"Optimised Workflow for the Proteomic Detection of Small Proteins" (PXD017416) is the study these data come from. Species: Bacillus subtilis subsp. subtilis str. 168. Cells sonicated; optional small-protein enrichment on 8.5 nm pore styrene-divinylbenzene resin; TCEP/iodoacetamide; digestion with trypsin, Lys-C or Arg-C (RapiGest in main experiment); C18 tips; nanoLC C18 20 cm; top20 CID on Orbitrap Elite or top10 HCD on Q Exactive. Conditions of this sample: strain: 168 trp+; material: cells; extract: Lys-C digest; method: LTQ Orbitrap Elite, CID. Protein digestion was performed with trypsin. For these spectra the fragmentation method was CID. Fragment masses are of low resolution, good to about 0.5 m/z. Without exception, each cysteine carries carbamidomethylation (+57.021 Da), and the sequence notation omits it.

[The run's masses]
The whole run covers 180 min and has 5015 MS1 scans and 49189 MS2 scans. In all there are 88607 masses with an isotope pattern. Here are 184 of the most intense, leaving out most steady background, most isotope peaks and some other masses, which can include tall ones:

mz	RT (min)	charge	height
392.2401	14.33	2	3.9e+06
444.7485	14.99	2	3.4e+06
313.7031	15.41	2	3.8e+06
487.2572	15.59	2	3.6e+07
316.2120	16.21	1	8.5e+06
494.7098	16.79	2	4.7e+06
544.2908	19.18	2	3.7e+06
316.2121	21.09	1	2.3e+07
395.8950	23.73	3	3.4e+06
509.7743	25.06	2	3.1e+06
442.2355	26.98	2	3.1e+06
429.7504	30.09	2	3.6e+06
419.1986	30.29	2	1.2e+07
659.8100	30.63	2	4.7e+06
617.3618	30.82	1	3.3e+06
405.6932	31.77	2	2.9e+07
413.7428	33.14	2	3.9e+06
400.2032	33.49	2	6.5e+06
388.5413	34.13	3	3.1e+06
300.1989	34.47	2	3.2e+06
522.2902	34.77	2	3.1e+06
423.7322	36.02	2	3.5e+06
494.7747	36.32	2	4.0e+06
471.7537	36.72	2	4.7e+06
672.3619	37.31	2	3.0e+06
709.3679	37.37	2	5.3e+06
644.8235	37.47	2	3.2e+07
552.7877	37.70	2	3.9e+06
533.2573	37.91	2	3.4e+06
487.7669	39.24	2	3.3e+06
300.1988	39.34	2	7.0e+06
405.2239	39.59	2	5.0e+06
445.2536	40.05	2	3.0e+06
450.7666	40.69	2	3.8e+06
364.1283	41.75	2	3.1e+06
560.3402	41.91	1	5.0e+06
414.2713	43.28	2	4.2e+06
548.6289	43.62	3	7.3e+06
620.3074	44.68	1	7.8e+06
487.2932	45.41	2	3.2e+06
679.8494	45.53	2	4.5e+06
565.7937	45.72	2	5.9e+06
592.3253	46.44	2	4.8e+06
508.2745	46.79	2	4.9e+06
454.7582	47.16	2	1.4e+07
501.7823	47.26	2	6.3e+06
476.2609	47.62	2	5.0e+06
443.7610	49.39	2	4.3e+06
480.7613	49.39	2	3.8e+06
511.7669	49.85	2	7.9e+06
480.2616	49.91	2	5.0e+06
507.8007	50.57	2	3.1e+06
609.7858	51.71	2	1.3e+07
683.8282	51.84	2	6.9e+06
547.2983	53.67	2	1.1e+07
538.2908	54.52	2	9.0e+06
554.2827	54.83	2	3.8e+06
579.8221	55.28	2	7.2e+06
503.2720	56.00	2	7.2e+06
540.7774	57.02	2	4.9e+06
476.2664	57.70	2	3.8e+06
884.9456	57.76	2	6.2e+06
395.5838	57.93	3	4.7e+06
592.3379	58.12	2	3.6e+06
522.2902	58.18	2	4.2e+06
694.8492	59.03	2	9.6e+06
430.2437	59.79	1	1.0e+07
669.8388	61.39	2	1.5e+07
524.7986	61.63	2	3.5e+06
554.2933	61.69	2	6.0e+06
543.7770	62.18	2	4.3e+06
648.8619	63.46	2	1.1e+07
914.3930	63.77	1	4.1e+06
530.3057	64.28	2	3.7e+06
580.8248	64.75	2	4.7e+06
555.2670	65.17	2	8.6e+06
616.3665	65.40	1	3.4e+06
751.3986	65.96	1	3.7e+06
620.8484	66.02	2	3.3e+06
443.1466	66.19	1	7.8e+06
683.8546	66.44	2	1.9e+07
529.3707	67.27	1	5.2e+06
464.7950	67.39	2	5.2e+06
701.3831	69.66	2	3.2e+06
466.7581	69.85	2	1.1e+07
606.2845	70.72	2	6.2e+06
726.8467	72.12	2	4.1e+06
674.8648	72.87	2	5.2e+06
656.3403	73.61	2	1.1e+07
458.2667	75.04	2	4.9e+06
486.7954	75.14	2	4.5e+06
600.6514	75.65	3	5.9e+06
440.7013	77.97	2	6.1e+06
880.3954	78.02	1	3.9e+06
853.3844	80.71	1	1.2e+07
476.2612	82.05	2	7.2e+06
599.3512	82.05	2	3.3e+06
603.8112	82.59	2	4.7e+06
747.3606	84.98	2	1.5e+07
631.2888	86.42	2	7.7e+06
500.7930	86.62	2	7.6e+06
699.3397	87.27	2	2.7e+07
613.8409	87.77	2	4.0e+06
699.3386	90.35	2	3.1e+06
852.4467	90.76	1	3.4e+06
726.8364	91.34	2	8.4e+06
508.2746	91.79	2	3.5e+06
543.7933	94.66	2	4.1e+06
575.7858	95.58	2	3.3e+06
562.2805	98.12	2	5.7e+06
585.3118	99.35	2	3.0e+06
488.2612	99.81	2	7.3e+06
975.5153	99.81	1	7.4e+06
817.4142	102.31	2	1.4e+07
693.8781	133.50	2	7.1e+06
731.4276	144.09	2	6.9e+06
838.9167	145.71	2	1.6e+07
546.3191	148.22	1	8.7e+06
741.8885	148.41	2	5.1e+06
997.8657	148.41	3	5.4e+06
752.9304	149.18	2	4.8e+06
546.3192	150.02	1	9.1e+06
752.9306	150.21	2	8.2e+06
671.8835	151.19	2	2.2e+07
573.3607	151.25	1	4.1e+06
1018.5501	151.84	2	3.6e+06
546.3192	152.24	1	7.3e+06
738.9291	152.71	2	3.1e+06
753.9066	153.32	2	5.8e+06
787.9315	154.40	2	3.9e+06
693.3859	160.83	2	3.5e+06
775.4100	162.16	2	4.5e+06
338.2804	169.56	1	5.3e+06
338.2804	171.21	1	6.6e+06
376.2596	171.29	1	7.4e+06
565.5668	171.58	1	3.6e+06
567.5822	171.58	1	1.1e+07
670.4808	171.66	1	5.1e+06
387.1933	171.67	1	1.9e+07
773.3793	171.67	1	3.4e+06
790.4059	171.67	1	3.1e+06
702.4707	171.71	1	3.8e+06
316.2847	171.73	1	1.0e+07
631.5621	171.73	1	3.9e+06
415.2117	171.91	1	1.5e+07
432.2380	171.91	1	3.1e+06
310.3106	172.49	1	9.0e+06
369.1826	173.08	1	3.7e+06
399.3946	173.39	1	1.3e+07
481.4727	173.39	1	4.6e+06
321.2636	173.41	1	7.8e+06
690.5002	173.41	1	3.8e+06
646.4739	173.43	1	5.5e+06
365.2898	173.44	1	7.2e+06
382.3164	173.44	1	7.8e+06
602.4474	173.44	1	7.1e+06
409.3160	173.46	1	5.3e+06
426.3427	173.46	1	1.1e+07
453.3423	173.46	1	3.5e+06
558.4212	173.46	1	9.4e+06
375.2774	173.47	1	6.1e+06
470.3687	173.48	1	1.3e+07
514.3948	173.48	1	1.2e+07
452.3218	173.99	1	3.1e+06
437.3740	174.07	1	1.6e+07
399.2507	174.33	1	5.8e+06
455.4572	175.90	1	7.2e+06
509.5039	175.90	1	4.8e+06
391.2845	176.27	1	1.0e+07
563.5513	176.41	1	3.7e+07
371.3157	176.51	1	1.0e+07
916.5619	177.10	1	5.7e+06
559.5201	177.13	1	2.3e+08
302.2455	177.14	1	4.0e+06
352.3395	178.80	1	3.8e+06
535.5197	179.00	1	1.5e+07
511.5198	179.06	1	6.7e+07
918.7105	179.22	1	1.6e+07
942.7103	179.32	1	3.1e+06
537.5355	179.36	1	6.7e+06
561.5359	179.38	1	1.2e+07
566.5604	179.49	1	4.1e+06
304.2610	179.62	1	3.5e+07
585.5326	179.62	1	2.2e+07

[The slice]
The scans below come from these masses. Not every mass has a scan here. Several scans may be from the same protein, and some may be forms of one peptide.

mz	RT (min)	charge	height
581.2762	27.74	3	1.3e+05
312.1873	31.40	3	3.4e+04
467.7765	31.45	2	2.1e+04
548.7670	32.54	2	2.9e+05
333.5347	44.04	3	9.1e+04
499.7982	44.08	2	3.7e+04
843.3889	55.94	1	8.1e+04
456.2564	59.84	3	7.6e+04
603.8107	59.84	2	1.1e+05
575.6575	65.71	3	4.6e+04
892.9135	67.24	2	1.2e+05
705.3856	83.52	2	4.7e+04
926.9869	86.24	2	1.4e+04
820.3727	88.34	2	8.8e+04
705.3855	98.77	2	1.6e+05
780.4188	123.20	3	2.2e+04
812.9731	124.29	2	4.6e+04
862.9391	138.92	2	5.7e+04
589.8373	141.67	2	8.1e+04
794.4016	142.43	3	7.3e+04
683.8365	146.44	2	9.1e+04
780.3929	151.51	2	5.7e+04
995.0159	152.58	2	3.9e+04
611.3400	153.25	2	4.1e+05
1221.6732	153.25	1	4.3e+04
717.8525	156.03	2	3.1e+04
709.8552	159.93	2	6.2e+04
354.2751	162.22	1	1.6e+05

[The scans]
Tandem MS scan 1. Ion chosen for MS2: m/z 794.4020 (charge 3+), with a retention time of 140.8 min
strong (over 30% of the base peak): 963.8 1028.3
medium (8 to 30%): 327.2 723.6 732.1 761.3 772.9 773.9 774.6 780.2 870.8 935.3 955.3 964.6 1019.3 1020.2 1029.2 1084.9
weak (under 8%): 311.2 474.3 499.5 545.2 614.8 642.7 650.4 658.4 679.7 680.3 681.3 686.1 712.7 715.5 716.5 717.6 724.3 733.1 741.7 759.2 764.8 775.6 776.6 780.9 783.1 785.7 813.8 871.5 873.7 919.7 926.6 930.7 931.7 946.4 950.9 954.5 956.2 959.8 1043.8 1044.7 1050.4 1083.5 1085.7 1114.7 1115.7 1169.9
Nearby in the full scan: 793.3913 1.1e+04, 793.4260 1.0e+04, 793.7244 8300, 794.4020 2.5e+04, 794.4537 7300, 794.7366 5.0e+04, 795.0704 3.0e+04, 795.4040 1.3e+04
Candidates, best first:
* (+43.01)-GLIEGENYPHLSQHIGEFLGK [highly likely]
Fragment assignments: 650.4 y6; 1115.7 y10; 614.8 y11 2+; 732.1 y13 2+; 870.8 y15 2+; 935.3 y16 2+; 963.8 y17 2+; 1084.9 y19 2+; 761.3 y20 3+; 327.2 b3; 723.6 y19 3+ or y13-NH3 2+; 1019.3 y18-H2O 2+ or y18-NH3 2+; 1028.3 y18 2+ or y9

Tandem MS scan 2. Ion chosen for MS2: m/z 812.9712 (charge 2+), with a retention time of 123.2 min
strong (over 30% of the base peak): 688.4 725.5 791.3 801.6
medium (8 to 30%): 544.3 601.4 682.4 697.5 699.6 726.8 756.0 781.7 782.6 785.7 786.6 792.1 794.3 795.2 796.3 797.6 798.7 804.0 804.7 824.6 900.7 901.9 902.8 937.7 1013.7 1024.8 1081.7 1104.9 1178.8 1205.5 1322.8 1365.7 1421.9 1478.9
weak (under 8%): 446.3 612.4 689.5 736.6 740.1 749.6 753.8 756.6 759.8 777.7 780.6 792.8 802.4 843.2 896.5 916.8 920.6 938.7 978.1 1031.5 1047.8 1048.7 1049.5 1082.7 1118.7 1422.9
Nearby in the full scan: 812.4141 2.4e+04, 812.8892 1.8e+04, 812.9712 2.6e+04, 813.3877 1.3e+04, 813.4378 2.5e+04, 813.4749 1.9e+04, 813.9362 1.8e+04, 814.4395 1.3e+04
Candidates, best first:
* (+43.01)-ERGLLIVLSGPSGVGK [more likely than not]
Fragment assignments: 544.3 y6; 601.4 y7; 688.4 y8; 801.6 y9; 900.7 y10; 1013.7 y11; 612.4 b5; 725.5 b6; 824.6 b7; 937.7 b8; 1024.8 b9; 1081.7 b10; 1178.8 b11; 1322.8 b13; 1421.9 b14; 1478.9 b15; 920.6 b8-NH3; 697.5 a6; 804.0 precursor-H2O 2+; 689.5 y8 13C; 802.4 y9 13C; 938.7 b8 13C; 1082.7 b10 13C; 1422.9 b14 13C

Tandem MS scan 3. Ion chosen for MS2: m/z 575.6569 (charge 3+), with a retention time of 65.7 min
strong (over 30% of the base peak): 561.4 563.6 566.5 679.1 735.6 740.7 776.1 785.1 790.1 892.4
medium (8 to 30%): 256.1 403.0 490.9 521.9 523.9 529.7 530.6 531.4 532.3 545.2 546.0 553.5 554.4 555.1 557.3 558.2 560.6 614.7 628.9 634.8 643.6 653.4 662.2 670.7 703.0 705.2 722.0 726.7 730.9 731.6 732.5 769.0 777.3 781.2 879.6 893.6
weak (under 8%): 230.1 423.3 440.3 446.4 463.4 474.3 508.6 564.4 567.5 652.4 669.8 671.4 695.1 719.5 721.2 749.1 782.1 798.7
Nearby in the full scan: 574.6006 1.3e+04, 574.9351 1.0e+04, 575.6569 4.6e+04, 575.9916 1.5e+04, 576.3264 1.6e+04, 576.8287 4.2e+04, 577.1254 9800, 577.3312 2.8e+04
Candidates, best first:
* (+43.01)-LVIAGPRGRMGQEAVK [more likely than not]
Fragment assignments: 446.4 y4; 566.5 y10 2+; 614.7 y11 2+; 643.6 y12 2+; 679.1 y13 2+; 735.6 y14 2+; 490.9 y14 3+; 785.1 y15 2+; 523.9 y15 3+; 256.1 b2; 440.3 b4; 705.2 b13 2+; 740.7 b14 2+; 790.1 b15 2+; 732.5 b7-H2O; 731.6 b14-H2O 2+; 557.3 y5-NH3 or y10-H2O 2+

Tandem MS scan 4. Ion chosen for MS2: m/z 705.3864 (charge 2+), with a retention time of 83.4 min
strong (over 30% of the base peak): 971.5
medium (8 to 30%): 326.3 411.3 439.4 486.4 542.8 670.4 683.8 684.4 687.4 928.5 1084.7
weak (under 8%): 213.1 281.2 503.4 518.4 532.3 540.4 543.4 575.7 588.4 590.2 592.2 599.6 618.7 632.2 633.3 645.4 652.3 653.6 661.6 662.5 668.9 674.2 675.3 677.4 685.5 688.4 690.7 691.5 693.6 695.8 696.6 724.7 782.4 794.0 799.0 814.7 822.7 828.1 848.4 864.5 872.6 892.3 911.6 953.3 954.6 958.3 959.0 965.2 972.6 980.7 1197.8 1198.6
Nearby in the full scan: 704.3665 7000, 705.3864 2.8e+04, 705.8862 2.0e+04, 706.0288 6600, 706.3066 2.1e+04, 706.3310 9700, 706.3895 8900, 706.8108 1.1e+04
Candidates, best first:
* VLLIPK(+43.01)DPNDDK [about even]
Fragment assignments: 588.4 y5; 971.5 y8; 486.4 y8 2+; 1084.7 y9; 542.8 y9 2+; 1197.8 y10; 599.6 y10 2+; 213.1 b2; 326.3 b3; 439.4 b4; 822.7 b7; 954.6 y8-NH3; 518.4 b5-H2O; 972.6 y8 13C; 1198.6 y10 13C

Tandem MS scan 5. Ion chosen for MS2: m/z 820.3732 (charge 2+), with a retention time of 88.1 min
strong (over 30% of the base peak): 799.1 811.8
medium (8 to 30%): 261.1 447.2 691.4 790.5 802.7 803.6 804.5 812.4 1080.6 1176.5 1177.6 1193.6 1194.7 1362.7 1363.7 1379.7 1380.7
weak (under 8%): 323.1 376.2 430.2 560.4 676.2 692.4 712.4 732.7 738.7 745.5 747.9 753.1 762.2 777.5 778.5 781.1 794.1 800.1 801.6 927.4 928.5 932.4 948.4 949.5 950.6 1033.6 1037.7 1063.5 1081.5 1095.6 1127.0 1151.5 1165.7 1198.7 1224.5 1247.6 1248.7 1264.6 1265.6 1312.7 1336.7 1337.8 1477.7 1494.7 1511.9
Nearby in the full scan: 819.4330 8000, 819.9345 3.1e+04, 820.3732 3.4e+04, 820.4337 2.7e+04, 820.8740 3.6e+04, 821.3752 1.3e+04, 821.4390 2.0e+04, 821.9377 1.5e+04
Candidates, best first:
* (+43.01)-TRDEFEQMIADNK [highly likely]
Fragment assignments: 261.1 y2; 376.2 y3; 447.2 y4; 560.4 y5; 691.4 y6; 1095.6 y9; 692.4 b5; 949.5 b7; 1080.6 b8; 1193.6 b9; 1264.6 b10; 1379.7 b11; 430.2 y4-NH3; 1477.7 y12-H2O; 932.4 b7-NH3; 1063.5 b8-NH3; 1176.5 b9-NH3; 1247.6 b10-NH3; 1362.7 b11-NH3; 811.8 precursor-H2O 2+; 950.6 b7 13C; 1081.5 b8 13C; 1194.7 b9 13C; 1248.7 b10-NH3 13C; 1265.6 b10 13C; 1363.7 b11-NH3 13C; 1380.7 b11 13C

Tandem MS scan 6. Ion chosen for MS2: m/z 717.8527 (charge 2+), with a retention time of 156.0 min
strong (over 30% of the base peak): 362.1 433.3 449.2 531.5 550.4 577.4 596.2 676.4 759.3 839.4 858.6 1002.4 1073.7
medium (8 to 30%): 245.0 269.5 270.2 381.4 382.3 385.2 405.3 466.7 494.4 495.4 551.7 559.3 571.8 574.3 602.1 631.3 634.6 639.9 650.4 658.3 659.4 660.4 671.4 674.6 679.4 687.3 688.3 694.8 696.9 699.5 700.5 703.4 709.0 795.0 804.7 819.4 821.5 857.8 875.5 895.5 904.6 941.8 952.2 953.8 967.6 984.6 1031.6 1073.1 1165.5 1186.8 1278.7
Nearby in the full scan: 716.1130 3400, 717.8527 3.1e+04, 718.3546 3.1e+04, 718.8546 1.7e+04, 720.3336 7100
Candidates, best first:
* (+43.01)-LLYYYVQSPM(+15.99)V [highly likely]
Fragment assignments: 362.1 y3; 449.2 y4; 577.4 y5; 676.4 y6; 839.4 y7; 1002.4 y8; 1165.5 y9; 1278.7 y10; 270.2 b2; 433.3 b3; 596.2 b4; 759.3 b5; 858.6 b6; 1073.7 b8; 559.3 y5-H2O; 658.3 y6-H2O; 405.3 a3; 709.0 precursor-H2O 2+

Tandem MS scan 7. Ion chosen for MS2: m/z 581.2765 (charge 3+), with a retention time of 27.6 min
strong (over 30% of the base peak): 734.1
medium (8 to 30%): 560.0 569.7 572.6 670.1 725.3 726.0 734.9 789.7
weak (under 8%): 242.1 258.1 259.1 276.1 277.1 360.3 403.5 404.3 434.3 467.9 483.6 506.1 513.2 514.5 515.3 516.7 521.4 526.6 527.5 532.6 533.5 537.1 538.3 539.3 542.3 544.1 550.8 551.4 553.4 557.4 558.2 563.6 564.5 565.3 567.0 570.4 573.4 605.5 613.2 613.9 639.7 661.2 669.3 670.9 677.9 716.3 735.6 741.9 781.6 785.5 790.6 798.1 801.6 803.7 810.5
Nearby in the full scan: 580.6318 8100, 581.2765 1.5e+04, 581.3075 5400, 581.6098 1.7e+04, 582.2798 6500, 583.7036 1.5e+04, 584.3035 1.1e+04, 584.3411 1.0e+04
Candidates, best first:
* FQQEAQAEYDQTRK [almost certain]
Fragment assignments: 569.7 y9 2+; 734.1 y12 2+; 276.1 b2; 259.1 b2-NH3; 670.1 y11 2+ or b11 2+; 725.3 y12-H2O 2+ or y12-NH3 2+

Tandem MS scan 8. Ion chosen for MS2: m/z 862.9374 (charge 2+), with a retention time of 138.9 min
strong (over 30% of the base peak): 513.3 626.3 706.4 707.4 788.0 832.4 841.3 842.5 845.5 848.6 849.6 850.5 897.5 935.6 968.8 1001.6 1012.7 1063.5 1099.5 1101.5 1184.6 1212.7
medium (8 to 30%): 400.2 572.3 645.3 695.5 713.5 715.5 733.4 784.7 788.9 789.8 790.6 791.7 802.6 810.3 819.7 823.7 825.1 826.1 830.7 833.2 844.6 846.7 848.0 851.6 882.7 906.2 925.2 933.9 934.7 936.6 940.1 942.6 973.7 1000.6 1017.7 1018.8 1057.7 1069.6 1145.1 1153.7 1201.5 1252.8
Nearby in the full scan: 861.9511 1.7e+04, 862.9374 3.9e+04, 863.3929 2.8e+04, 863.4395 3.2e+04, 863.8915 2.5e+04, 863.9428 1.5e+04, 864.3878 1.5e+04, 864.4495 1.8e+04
Candidates, best first:
* (+43.01)-LNELLSDPEVVNDPK [more likely than not]
Fragment assignments: 572.3 y5; 897.5 y8; 1012.7 y9; 1099.5 y10; 1212.7 y11; 400.2 b3; 513.3 b4; 626.3 b5; 713.5 b6; 1153.7 b10; 1252.8 b11; 695.5 b6-H2O

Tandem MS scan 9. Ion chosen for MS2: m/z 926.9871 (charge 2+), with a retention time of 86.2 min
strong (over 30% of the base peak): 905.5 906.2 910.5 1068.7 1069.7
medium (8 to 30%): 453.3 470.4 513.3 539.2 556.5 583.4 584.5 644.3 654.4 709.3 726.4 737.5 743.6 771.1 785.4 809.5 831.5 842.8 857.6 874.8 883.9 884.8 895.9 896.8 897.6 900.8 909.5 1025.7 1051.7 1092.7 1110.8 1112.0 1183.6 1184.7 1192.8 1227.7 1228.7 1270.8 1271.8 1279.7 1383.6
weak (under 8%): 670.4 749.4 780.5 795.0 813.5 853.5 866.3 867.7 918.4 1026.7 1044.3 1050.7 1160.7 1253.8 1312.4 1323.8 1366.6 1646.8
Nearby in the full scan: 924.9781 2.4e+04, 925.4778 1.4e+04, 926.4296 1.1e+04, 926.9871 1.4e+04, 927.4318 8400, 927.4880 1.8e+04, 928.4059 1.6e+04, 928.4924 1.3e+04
Candidates, best first:
* LNELLSDPEVVNDPK(+43.01)K [highly likely]
Fragment assignments: 644.3 y5; 743.6 y6; 1068.7 y9; 1183.6 y10; 1270.8 y11; 1383.6 y12; 813.5 y14 2+; 470.4 b4; 583.4 b5; 670.4 b6; 785.4 b7; 1110.8 b10; 1323.8 b12; 513.3 y4-NH3; 726.4 y6-NH3; 1050.7 y9-H2O; 1051.7 y9-NH3; 1253.8 y11-NH3; 1366.6 y12-NH3; 453.3 b4-NH3; 1092.7 b10-H2O; 1192.8 b11-NH3; 584.5 b5 13C; 1069.7 y9 13C; 1184.7 y10 13C

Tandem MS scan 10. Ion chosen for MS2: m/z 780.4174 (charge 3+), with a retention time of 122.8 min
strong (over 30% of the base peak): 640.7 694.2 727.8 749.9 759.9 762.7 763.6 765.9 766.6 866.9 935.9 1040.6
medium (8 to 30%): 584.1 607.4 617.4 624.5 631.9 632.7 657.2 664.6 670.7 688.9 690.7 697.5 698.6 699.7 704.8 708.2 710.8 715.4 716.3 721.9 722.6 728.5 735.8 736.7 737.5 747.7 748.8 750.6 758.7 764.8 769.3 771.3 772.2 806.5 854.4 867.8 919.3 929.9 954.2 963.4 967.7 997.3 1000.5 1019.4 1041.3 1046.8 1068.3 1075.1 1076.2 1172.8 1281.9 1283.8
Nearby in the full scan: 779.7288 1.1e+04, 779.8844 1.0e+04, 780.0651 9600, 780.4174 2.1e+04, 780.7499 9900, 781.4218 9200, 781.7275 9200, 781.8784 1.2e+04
Candidates, best first:
* (+43.01)-IALEHGVRPVVGTTGFSEADLK [more likely than not]
Fragment assignments: 1068.3 y10; 710.8 y14 2+; 866.9 y17 2+; 935.9 y18 2+; 607.4 b5; 737.5 b14 2+; 765.9 b15 2+; 1040.6 b20 2+; 694.2 b20 3+

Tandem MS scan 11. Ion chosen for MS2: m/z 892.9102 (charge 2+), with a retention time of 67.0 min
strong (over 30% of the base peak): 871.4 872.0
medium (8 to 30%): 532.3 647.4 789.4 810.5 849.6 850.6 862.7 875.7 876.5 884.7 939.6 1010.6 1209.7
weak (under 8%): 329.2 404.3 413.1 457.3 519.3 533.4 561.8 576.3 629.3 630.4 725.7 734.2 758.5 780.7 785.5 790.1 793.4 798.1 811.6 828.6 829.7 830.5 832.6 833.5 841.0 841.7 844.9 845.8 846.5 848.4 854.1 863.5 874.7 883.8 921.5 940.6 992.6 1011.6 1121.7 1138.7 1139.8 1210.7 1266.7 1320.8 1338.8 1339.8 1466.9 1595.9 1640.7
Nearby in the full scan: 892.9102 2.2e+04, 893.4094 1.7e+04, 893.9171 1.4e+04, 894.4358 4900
Candidates, best first:
* (+43.01)-FQQEAQAEYDQTRK [highly likely]
Fragment assignments: 404.3 y3; 532.3 y4; 810.5 y6; 939.6 y7; 1010.6 y8; 1209.7 y10; 1338.8 y11; 798.1 y13 2+; 576.3 b4; 846.5 b7; 793.4 y6-NH3; 921.5 y7-H2O; 992.6 y8-H2O; 1320.8 y11-H2O; 629.3 b5-H2O; 758.5 b6-NH3; 647.4 y5 or b5; 533.4 y4 13C; 811.6 y6 13C; 940.6 y7 13C; 1011.6 y8 13C; 1210.7 y10 13C; 1339.8 y11 13C

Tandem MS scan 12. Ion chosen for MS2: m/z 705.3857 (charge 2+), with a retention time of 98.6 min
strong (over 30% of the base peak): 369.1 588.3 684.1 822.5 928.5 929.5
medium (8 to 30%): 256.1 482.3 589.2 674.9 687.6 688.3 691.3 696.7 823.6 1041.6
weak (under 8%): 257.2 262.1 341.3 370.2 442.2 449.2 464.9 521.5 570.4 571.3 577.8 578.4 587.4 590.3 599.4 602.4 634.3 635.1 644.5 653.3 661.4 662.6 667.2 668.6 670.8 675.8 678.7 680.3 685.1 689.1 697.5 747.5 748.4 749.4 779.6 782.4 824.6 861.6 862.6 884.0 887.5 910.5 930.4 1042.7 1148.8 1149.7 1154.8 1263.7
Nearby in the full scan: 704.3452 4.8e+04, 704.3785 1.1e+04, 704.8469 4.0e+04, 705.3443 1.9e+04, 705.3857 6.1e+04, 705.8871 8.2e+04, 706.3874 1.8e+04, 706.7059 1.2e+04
Candidates, best first:
* (+43.01)-VLLIPKDPNDDK [highly likely]
Fragment assignments: 262.1 y2; 588.3 y5; 928.5 y8; 464.9 y8 2+; 1041.6 y9; 1154.8 y10; 256.1 b2; 369.1 b3; 482.3 b4; 822.5 b7; 1148.8 b10; 1263.7 b11; 910.5 y8-H2O; 341.3 a3; 370.2 b3 13C; 589.2 y5 13C; 823.6 b7 13C; 929.5 y8 13C; 1042.7 y9 13C; 1149.7 b10 13C

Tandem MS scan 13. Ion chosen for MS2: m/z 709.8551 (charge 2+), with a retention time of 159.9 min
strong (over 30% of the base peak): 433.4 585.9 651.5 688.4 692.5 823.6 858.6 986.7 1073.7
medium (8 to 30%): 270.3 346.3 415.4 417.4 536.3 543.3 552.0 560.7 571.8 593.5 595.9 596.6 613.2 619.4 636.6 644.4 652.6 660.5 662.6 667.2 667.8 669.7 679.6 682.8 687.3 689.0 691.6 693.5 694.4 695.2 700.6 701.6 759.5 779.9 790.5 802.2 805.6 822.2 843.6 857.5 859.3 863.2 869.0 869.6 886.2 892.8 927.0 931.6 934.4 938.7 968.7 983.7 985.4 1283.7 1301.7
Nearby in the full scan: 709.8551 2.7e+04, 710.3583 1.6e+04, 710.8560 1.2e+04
Relative to scan 6, the neutral mass is about 16.00 Da lighter. The peaks in common include scan 6's b2, b5, b6 and b8. Moved by the same mass: that scan's y3 to 346.3, y6 to 660.5, y7 to 823.6, y8 to 986.7.
Candidates, best first:
* (+43.01)-LLYYYVQSPMV [more likely than not]
Fragment assignments: 346.3 y3; 660.5 y6; 823.6 y7; 986.7 y8; 270.3 b2; 759.5 b5; 858.6 b6; 1073.7 b8; 1301.7 b10; 968.7 b7-H2O; 1283.7 b10-H2O; 415.4 b3-H2O or y4-H2O; 433.4 y4 or b3

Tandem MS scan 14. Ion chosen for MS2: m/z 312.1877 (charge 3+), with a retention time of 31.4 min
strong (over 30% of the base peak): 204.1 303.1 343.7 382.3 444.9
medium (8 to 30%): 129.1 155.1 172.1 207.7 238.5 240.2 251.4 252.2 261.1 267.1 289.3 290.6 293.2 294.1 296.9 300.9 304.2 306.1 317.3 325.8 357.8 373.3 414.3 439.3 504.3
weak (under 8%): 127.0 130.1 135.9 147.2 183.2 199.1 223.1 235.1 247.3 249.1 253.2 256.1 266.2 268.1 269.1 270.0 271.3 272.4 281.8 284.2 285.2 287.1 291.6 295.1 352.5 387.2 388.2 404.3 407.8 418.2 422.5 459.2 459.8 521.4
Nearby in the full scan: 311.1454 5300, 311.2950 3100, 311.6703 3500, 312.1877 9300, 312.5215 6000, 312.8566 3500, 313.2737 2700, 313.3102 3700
Candidates, best first:
* VAVNHPLGK [almost certain]
Fragment assignments: 147.2 y1; 204.1 y2; 317.3 y3; 414.3 y4; 207.7 y4 2+; 521.4 b5; 261.1 b5 2+; 129.1 y1-H2O; 252.2 b3-H2O or b5-H2O 2+

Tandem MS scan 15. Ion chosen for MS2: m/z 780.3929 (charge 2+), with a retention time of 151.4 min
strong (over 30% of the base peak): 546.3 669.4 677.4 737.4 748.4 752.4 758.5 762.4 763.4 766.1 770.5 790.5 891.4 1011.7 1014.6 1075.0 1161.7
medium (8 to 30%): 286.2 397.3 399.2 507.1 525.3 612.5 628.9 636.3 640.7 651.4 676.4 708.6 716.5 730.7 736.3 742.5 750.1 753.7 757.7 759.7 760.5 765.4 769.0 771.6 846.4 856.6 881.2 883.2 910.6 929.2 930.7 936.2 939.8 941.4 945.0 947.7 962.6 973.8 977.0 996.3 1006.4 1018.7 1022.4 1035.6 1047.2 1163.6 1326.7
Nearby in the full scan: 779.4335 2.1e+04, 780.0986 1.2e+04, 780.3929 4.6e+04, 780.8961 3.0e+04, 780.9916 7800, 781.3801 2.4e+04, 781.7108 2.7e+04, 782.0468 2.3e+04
Candidates, best first:
* (+43.01)-EIIFMITGSGAYSK [highly likely]
Fragment assignments: 397.3 y3; 525.3 y5; 612.5 y6; 669.4 y7; 770.5 y8; 1014.6 y10; 1161.7 y11; 286.2 b2; 399.2 b3; 546.3 b4; 677.4 b5; 790.5 b6; 891.4 b7; 1035.6 b9; 1163.6 b11; 1326.7 b12; 651.4 y7-H2O

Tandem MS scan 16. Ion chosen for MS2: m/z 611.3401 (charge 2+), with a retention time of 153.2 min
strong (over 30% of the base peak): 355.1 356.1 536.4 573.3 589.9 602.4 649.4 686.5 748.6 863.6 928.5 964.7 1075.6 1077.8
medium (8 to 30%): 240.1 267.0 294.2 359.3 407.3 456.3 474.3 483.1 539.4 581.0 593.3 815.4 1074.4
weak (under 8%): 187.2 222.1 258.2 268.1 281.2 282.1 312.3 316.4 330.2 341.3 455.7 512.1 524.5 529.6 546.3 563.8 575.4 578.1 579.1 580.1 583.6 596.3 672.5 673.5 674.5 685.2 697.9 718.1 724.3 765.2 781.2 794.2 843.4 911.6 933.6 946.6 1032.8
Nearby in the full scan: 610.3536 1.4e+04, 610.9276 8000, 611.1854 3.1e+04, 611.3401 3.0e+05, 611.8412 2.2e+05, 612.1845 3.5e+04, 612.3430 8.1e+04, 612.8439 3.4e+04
Candidates, best first:
* (+43.01)-TITDVIELFK [highly likely]
Fragment assignments: 294.2 y2; 407.3 y3; 536.4 y4; 649.4 y5; 748.6 y6; 863.6 y7; 964.7 y8; 483.1 y8 2+; 1077.8 y9; 539.4 y9 2+; 258.2 b2; 359.3 b3; 474.3 b4; 573.3 b5; 686.5 b6; 815.4 b7; 928.5 b8; 1075.6 b9; 946.6 y8-H2O; 240.1 b2-H2O; 341.3 b3-H2O; 456.3 b4-H2O; 602.4 precursor-H2O 2+

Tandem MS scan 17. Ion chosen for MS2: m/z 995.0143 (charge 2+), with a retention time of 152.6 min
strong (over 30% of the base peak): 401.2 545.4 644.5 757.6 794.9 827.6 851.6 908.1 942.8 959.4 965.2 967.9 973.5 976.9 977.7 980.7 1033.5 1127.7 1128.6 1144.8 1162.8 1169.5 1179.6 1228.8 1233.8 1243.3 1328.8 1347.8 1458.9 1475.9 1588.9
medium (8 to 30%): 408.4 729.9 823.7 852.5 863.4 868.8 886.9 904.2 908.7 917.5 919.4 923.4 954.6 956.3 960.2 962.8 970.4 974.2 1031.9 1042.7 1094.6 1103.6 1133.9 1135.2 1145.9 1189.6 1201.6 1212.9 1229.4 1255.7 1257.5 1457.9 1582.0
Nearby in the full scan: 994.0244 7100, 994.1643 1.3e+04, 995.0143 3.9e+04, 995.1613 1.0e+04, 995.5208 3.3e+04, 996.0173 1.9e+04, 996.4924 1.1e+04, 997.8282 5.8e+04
Candidates, best first:
* (+43.01)-MILIQNAEFELVHNFK [highly likely]
Fragment assignments: 408.4 y3; 545.4 y4; 644.5 y5; 757.6 y6; 1033.5 y8; 1162.8 y9; 1233.8 y10; 1347.8 y11; 1475.9 y12; 1588.9 y13; 851.6 y14 2+; 908.1 y15 2+; 827.6 b7; 1103.6 b9; 1582.0 b13; 1457.9 y12-H2O; 1328.8 b11-NH3

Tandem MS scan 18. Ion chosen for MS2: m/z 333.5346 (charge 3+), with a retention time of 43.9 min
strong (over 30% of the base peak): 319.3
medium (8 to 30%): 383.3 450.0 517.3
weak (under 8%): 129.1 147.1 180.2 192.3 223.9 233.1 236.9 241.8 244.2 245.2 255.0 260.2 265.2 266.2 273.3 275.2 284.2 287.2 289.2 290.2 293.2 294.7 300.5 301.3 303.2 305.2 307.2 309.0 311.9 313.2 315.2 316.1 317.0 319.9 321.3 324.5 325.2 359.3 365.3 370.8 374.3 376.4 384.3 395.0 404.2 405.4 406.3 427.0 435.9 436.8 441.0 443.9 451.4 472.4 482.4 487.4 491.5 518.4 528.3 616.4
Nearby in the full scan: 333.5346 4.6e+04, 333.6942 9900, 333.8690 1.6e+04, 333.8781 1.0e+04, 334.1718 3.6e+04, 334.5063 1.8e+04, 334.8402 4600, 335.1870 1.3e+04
Candidates, best first:
* (-17.03)-QSAIAIATLK [highly likely]
Fragment assignments: 260.2 y2; 273.3 y5 2+; 616.4 y6; 383.3 b4; 319.3 b7 2+; 384.3 b4 13C

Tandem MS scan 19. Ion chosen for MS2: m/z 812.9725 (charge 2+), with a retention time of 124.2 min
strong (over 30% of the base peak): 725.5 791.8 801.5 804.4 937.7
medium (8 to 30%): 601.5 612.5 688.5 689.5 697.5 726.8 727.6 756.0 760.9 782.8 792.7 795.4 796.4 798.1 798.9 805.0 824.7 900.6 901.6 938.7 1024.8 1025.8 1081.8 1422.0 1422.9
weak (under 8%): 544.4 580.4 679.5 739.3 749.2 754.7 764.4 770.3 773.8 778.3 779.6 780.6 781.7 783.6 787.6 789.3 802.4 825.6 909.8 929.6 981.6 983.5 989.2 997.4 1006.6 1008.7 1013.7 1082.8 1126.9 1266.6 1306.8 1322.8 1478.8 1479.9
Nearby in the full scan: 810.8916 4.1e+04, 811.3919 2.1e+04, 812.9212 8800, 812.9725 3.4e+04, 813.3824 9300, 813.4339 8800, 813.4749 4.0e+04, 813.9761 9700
Candidates, best first:
* (+43.01)-ERGLLIVLSGPSGVGK [more likely than not]
Fragment assignments: 544.4 y6; 601.5 y7; 688.5 y8; 801.5 y9; 900.6 y10; 1013.7 y11; 1126.9 y12; 612.5 b5; 725.5 b6; 824.7 b7; 937.7 b8; 1024.8 b9; 1081.8 b10; 1322.8 b13; 1422.0 b14; 1478.8 b15; 1006.6 b9-H2O; 697.5 a6; 909.8 a8; 804.4 precursor-H2O 2+; 689.5 y8 13C; 802.4 y9 13C; 825.6 b7 13C; 901.6 y10 13C; 938.7 b8 13C; 1025.8 b9 13C; 1082.8 b10 13C; 1422.9 b14 13C; 1479.9 b15 13C

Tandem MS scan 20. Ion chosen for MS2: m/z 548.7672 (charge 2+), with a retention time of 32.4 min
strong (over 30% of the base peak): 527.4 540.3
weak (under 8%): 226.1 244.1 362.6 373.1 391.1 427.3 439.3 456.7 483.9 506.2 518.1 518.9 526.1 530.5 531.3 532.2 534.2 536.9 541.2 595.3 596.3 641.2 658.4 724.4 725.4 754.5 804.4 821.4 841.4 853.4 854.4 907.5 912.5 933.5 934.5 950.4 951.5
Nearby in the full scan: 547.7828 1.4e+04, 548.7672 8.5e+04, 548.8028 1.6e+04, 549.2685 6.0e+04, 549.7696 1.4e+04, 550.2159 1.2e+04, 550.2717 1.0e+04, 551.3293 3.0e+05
Candidates, best first:
* (+43.01)-SIEERYEK [highly likely]
Fragment assignments: 595.3 y4; 724.4 y5; 362.6 y5 2+; 853.4 y6; 483.9 y7 2+; 950.4 b7; 933.5 b7-NH3; 596.3 y4 13C; 725.4 y5 13C; 854.4 y6 13C; 934.5 b7-NH3 13C; 951.5 b7 13C

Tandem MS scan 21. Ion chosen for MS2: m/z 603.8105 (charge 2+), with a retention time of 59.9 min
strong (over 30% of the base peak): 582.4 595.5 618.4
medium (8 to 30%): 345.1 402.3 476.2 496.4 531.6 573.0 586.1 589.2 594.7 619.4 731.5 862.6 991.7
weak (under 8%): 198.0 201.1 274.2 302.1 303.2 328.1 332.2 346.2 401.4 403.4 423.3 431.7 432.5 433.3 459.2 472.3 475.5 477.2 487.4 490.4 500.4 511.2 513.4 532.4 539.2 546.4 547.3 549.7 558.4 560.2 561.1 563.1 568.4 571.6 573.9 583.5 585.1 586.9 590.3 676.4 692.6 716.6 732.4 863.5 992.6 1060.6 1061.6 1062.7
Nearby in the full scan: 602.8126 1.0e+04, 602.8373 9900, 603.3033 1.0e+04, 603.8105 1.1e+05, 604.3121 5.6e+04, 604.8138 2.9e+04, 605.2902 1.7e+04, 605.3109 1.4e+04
Candidates, best first:
* (+43.01)-TAEMISEVRK [highly likely]
Fragment assignments: 303.2 y2; 402.3 y3; 618.4 y5; 731.5 y6; 862.6 y7; 991.7 y8; 496.4 y8 2+; 345.1 b3; 476.2 b4; 589.2 b5; 676.4 b6; 1060.6 b9; 513.4 y4-H2O; 198.0 b2-H2O; 531.6 y4 or y9 2+; 594.7 precursor-H2O 2+; 403.4 y3 13C; 477.2 b4 13C; 590.3 b5 13C; 619.4 y5 13C; 732.4 y6 13C; 863.5 y7 13C; 992.6 y8 13C

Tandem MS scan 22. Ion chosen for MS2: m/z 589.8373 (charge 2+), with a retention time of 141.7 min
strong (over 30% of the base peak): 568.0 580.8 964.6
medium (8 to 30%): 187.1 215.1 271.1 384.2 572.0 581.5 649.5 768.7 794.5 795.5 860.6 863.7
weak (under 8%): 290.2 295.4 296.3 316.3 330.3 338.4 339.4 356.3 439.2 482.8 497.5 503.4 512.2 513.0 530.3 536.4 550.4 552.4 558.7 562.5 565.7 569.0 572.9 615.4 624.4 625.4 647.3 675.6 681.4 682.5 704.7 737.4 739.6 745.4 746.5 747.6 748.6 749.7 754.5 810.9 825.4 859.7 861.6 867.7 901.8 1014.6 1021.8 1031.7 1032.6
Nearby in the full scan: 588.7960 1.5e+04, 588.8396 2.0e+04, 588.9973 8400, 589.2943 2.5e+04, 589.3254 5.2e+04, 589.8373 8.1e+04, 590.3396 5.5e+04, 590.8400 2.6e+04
Against scan 16, the neutral mass is about 43.01 Da lighter. Shared peaks include scan 16's y4, y5, y6, y7 and y8. Moved by the same mass: scan 16's b2 to 215.1, b3 to 316.3, b5 to 530.3.
Candidates, best first:
* TITDVIELFK [almost certain]
Fragment assignments: 536.4 y4; 649.5 y5; 748.6 y6; 863.7 y7; 964.6 y8; 215.1 b2; 316.3 b3; 530.3 b5; 625.4 b6-H2O; 754.5 b7-H2O; 1014.6 b9-H2O; 187.1 a2; 580.8 precursor-H2O 2+; 749.7 y6 13C

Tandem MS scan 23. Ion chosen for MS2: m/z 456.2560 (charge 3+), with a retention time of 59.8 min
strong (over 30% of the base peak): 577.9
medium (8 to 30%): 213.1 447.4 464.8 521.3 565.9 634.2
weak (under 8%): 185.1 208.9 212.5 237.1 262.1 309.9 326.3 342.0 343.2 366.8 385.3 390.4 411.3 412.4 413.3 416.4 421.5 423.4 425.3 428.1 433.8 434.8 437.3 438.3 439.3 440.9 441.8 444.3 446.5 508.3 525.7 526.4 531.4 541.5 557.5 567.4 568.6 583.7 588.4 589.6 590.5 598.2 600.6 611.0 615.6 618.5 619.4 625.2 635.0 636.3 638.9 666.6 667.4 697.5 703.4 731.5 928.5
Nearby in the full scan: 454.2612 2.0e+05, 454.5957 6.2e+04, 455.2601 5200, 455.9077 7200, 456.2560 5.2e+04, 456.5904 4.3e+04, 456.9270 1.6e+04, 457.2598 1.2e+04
Compared with scan 12, the neutral mass is about 43.01 Da lighter. The peaks in common include scan 12's y5 and y8 2+. Shifted by that mass: that scan's b2 to 213.1, b3 to 326.3, b4 to 439.3.
Candidates, best first:
* VLLIPKDPNDDK [almost certain]
Fragment assignments: 588.4 y5; 464.8 y8 2+; 521.3 y9 2+; 577.9 y10 2+; 634.2 y11 2+; 213.1 b2; 326.3 b3; 439.3 b4; 611.0 b11 2+; 343.2 y6-H2O 2+; 185.1 a2; 411.3 a4; 589.6 y5 13C

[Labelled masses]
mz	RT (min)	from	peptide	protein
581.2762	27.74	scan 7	FQQEAQAEYDQTRK	prfA
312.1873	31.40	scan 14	VAVNHPLGK	aroB
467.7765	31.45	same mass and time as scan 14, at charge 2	VAVNHPLGK	aroB
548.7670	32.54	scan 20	(+43.01)-SIEERYEK	prfA
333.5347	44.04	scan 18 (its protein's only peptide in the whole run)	(-17.03)-QSAIAIATLK	manR (rests on one peptide)
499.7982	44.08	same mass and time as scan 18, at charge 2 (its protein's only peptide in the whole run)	(-17.03)-QSAIAIATLK	manR (rests on one peptide)
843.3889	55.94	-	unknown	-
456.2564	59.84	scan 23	VLLIPKDPNDDK	prfA
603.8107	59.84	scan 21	(+43.01)-TAEMISEVRK	dapB
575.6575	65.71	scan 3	(+43.01)-LVIAGPRGRMGQEAVK (uncertain)	dapB, if the peptide is right
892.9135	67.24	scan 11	(+43.01)-FQQEAQAEYDQTRK	prfA
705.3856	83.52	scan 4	VLLIPK(+43.01)DPNDDK (only a guess)	prfA, if the peptide is right
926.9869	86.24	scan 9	LNELLSDPEVVNDPK(+43.01)K	prfA
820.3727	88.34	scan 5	(+43.01)-TRDEFEQMIADNK	gmk
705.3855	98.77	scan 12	(+43.01)-VLLIPKDPNDDK	prfA
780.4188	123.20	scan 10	(+43.01)-IALEHGVRPVVGTTGFSEADLK (uncertain)	dapB, if the peptide is right
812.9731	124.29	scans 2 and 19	(+43.01)-ERGLLIVLSGPSGVGK (uncertain)	gmk, if the peptide is right
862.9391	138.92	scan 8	(+43.01)-LNELLSDPEVVNDPK (uncertain)	prfA, if the peptide is right
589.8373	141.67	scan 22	TITDVIELFK	mtnK
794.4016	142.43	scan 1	(+43.01)-GLIEGENYPHLSQHIGEFLGK	mtnK
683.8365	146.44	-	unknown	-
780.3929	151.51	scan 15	(+43.01)-EIIFMITGSGAYSK	prfA
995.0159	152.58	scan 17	(+43.01)-MILIQNAEFELVHNFK	yutD
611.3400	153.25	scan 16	(+43.01)-TITDVIELFK	mtnK
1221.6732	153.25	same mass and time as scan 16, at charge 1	(+43.01)-TITDVIELFK	mtnK
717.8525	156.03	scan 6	(+43.01)-LLYYYVQSPM(+15.99)V	yhfE
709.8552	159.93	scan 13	(+43.01)-LLYYYVQSPMV (uncertain)	yhfE, if the peptide is right
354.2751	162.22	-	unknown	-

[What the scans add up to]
- Scans 1, 16 and 22: 2 peptides of Methylthioribose kinase (mtnK, O31663). These scans cover residues 126-146 and 383-392 of its 397 residues.
- Scans 7, 9, 11, 12, 15, 20 and 23: 5 peptides of Peptide chain release factor 1 (prfA, P45872). These scans cover residues 7-30, 97-108, 160-173 and 280-293 of its 356 residues. Scans 4 and 8 may belong here too.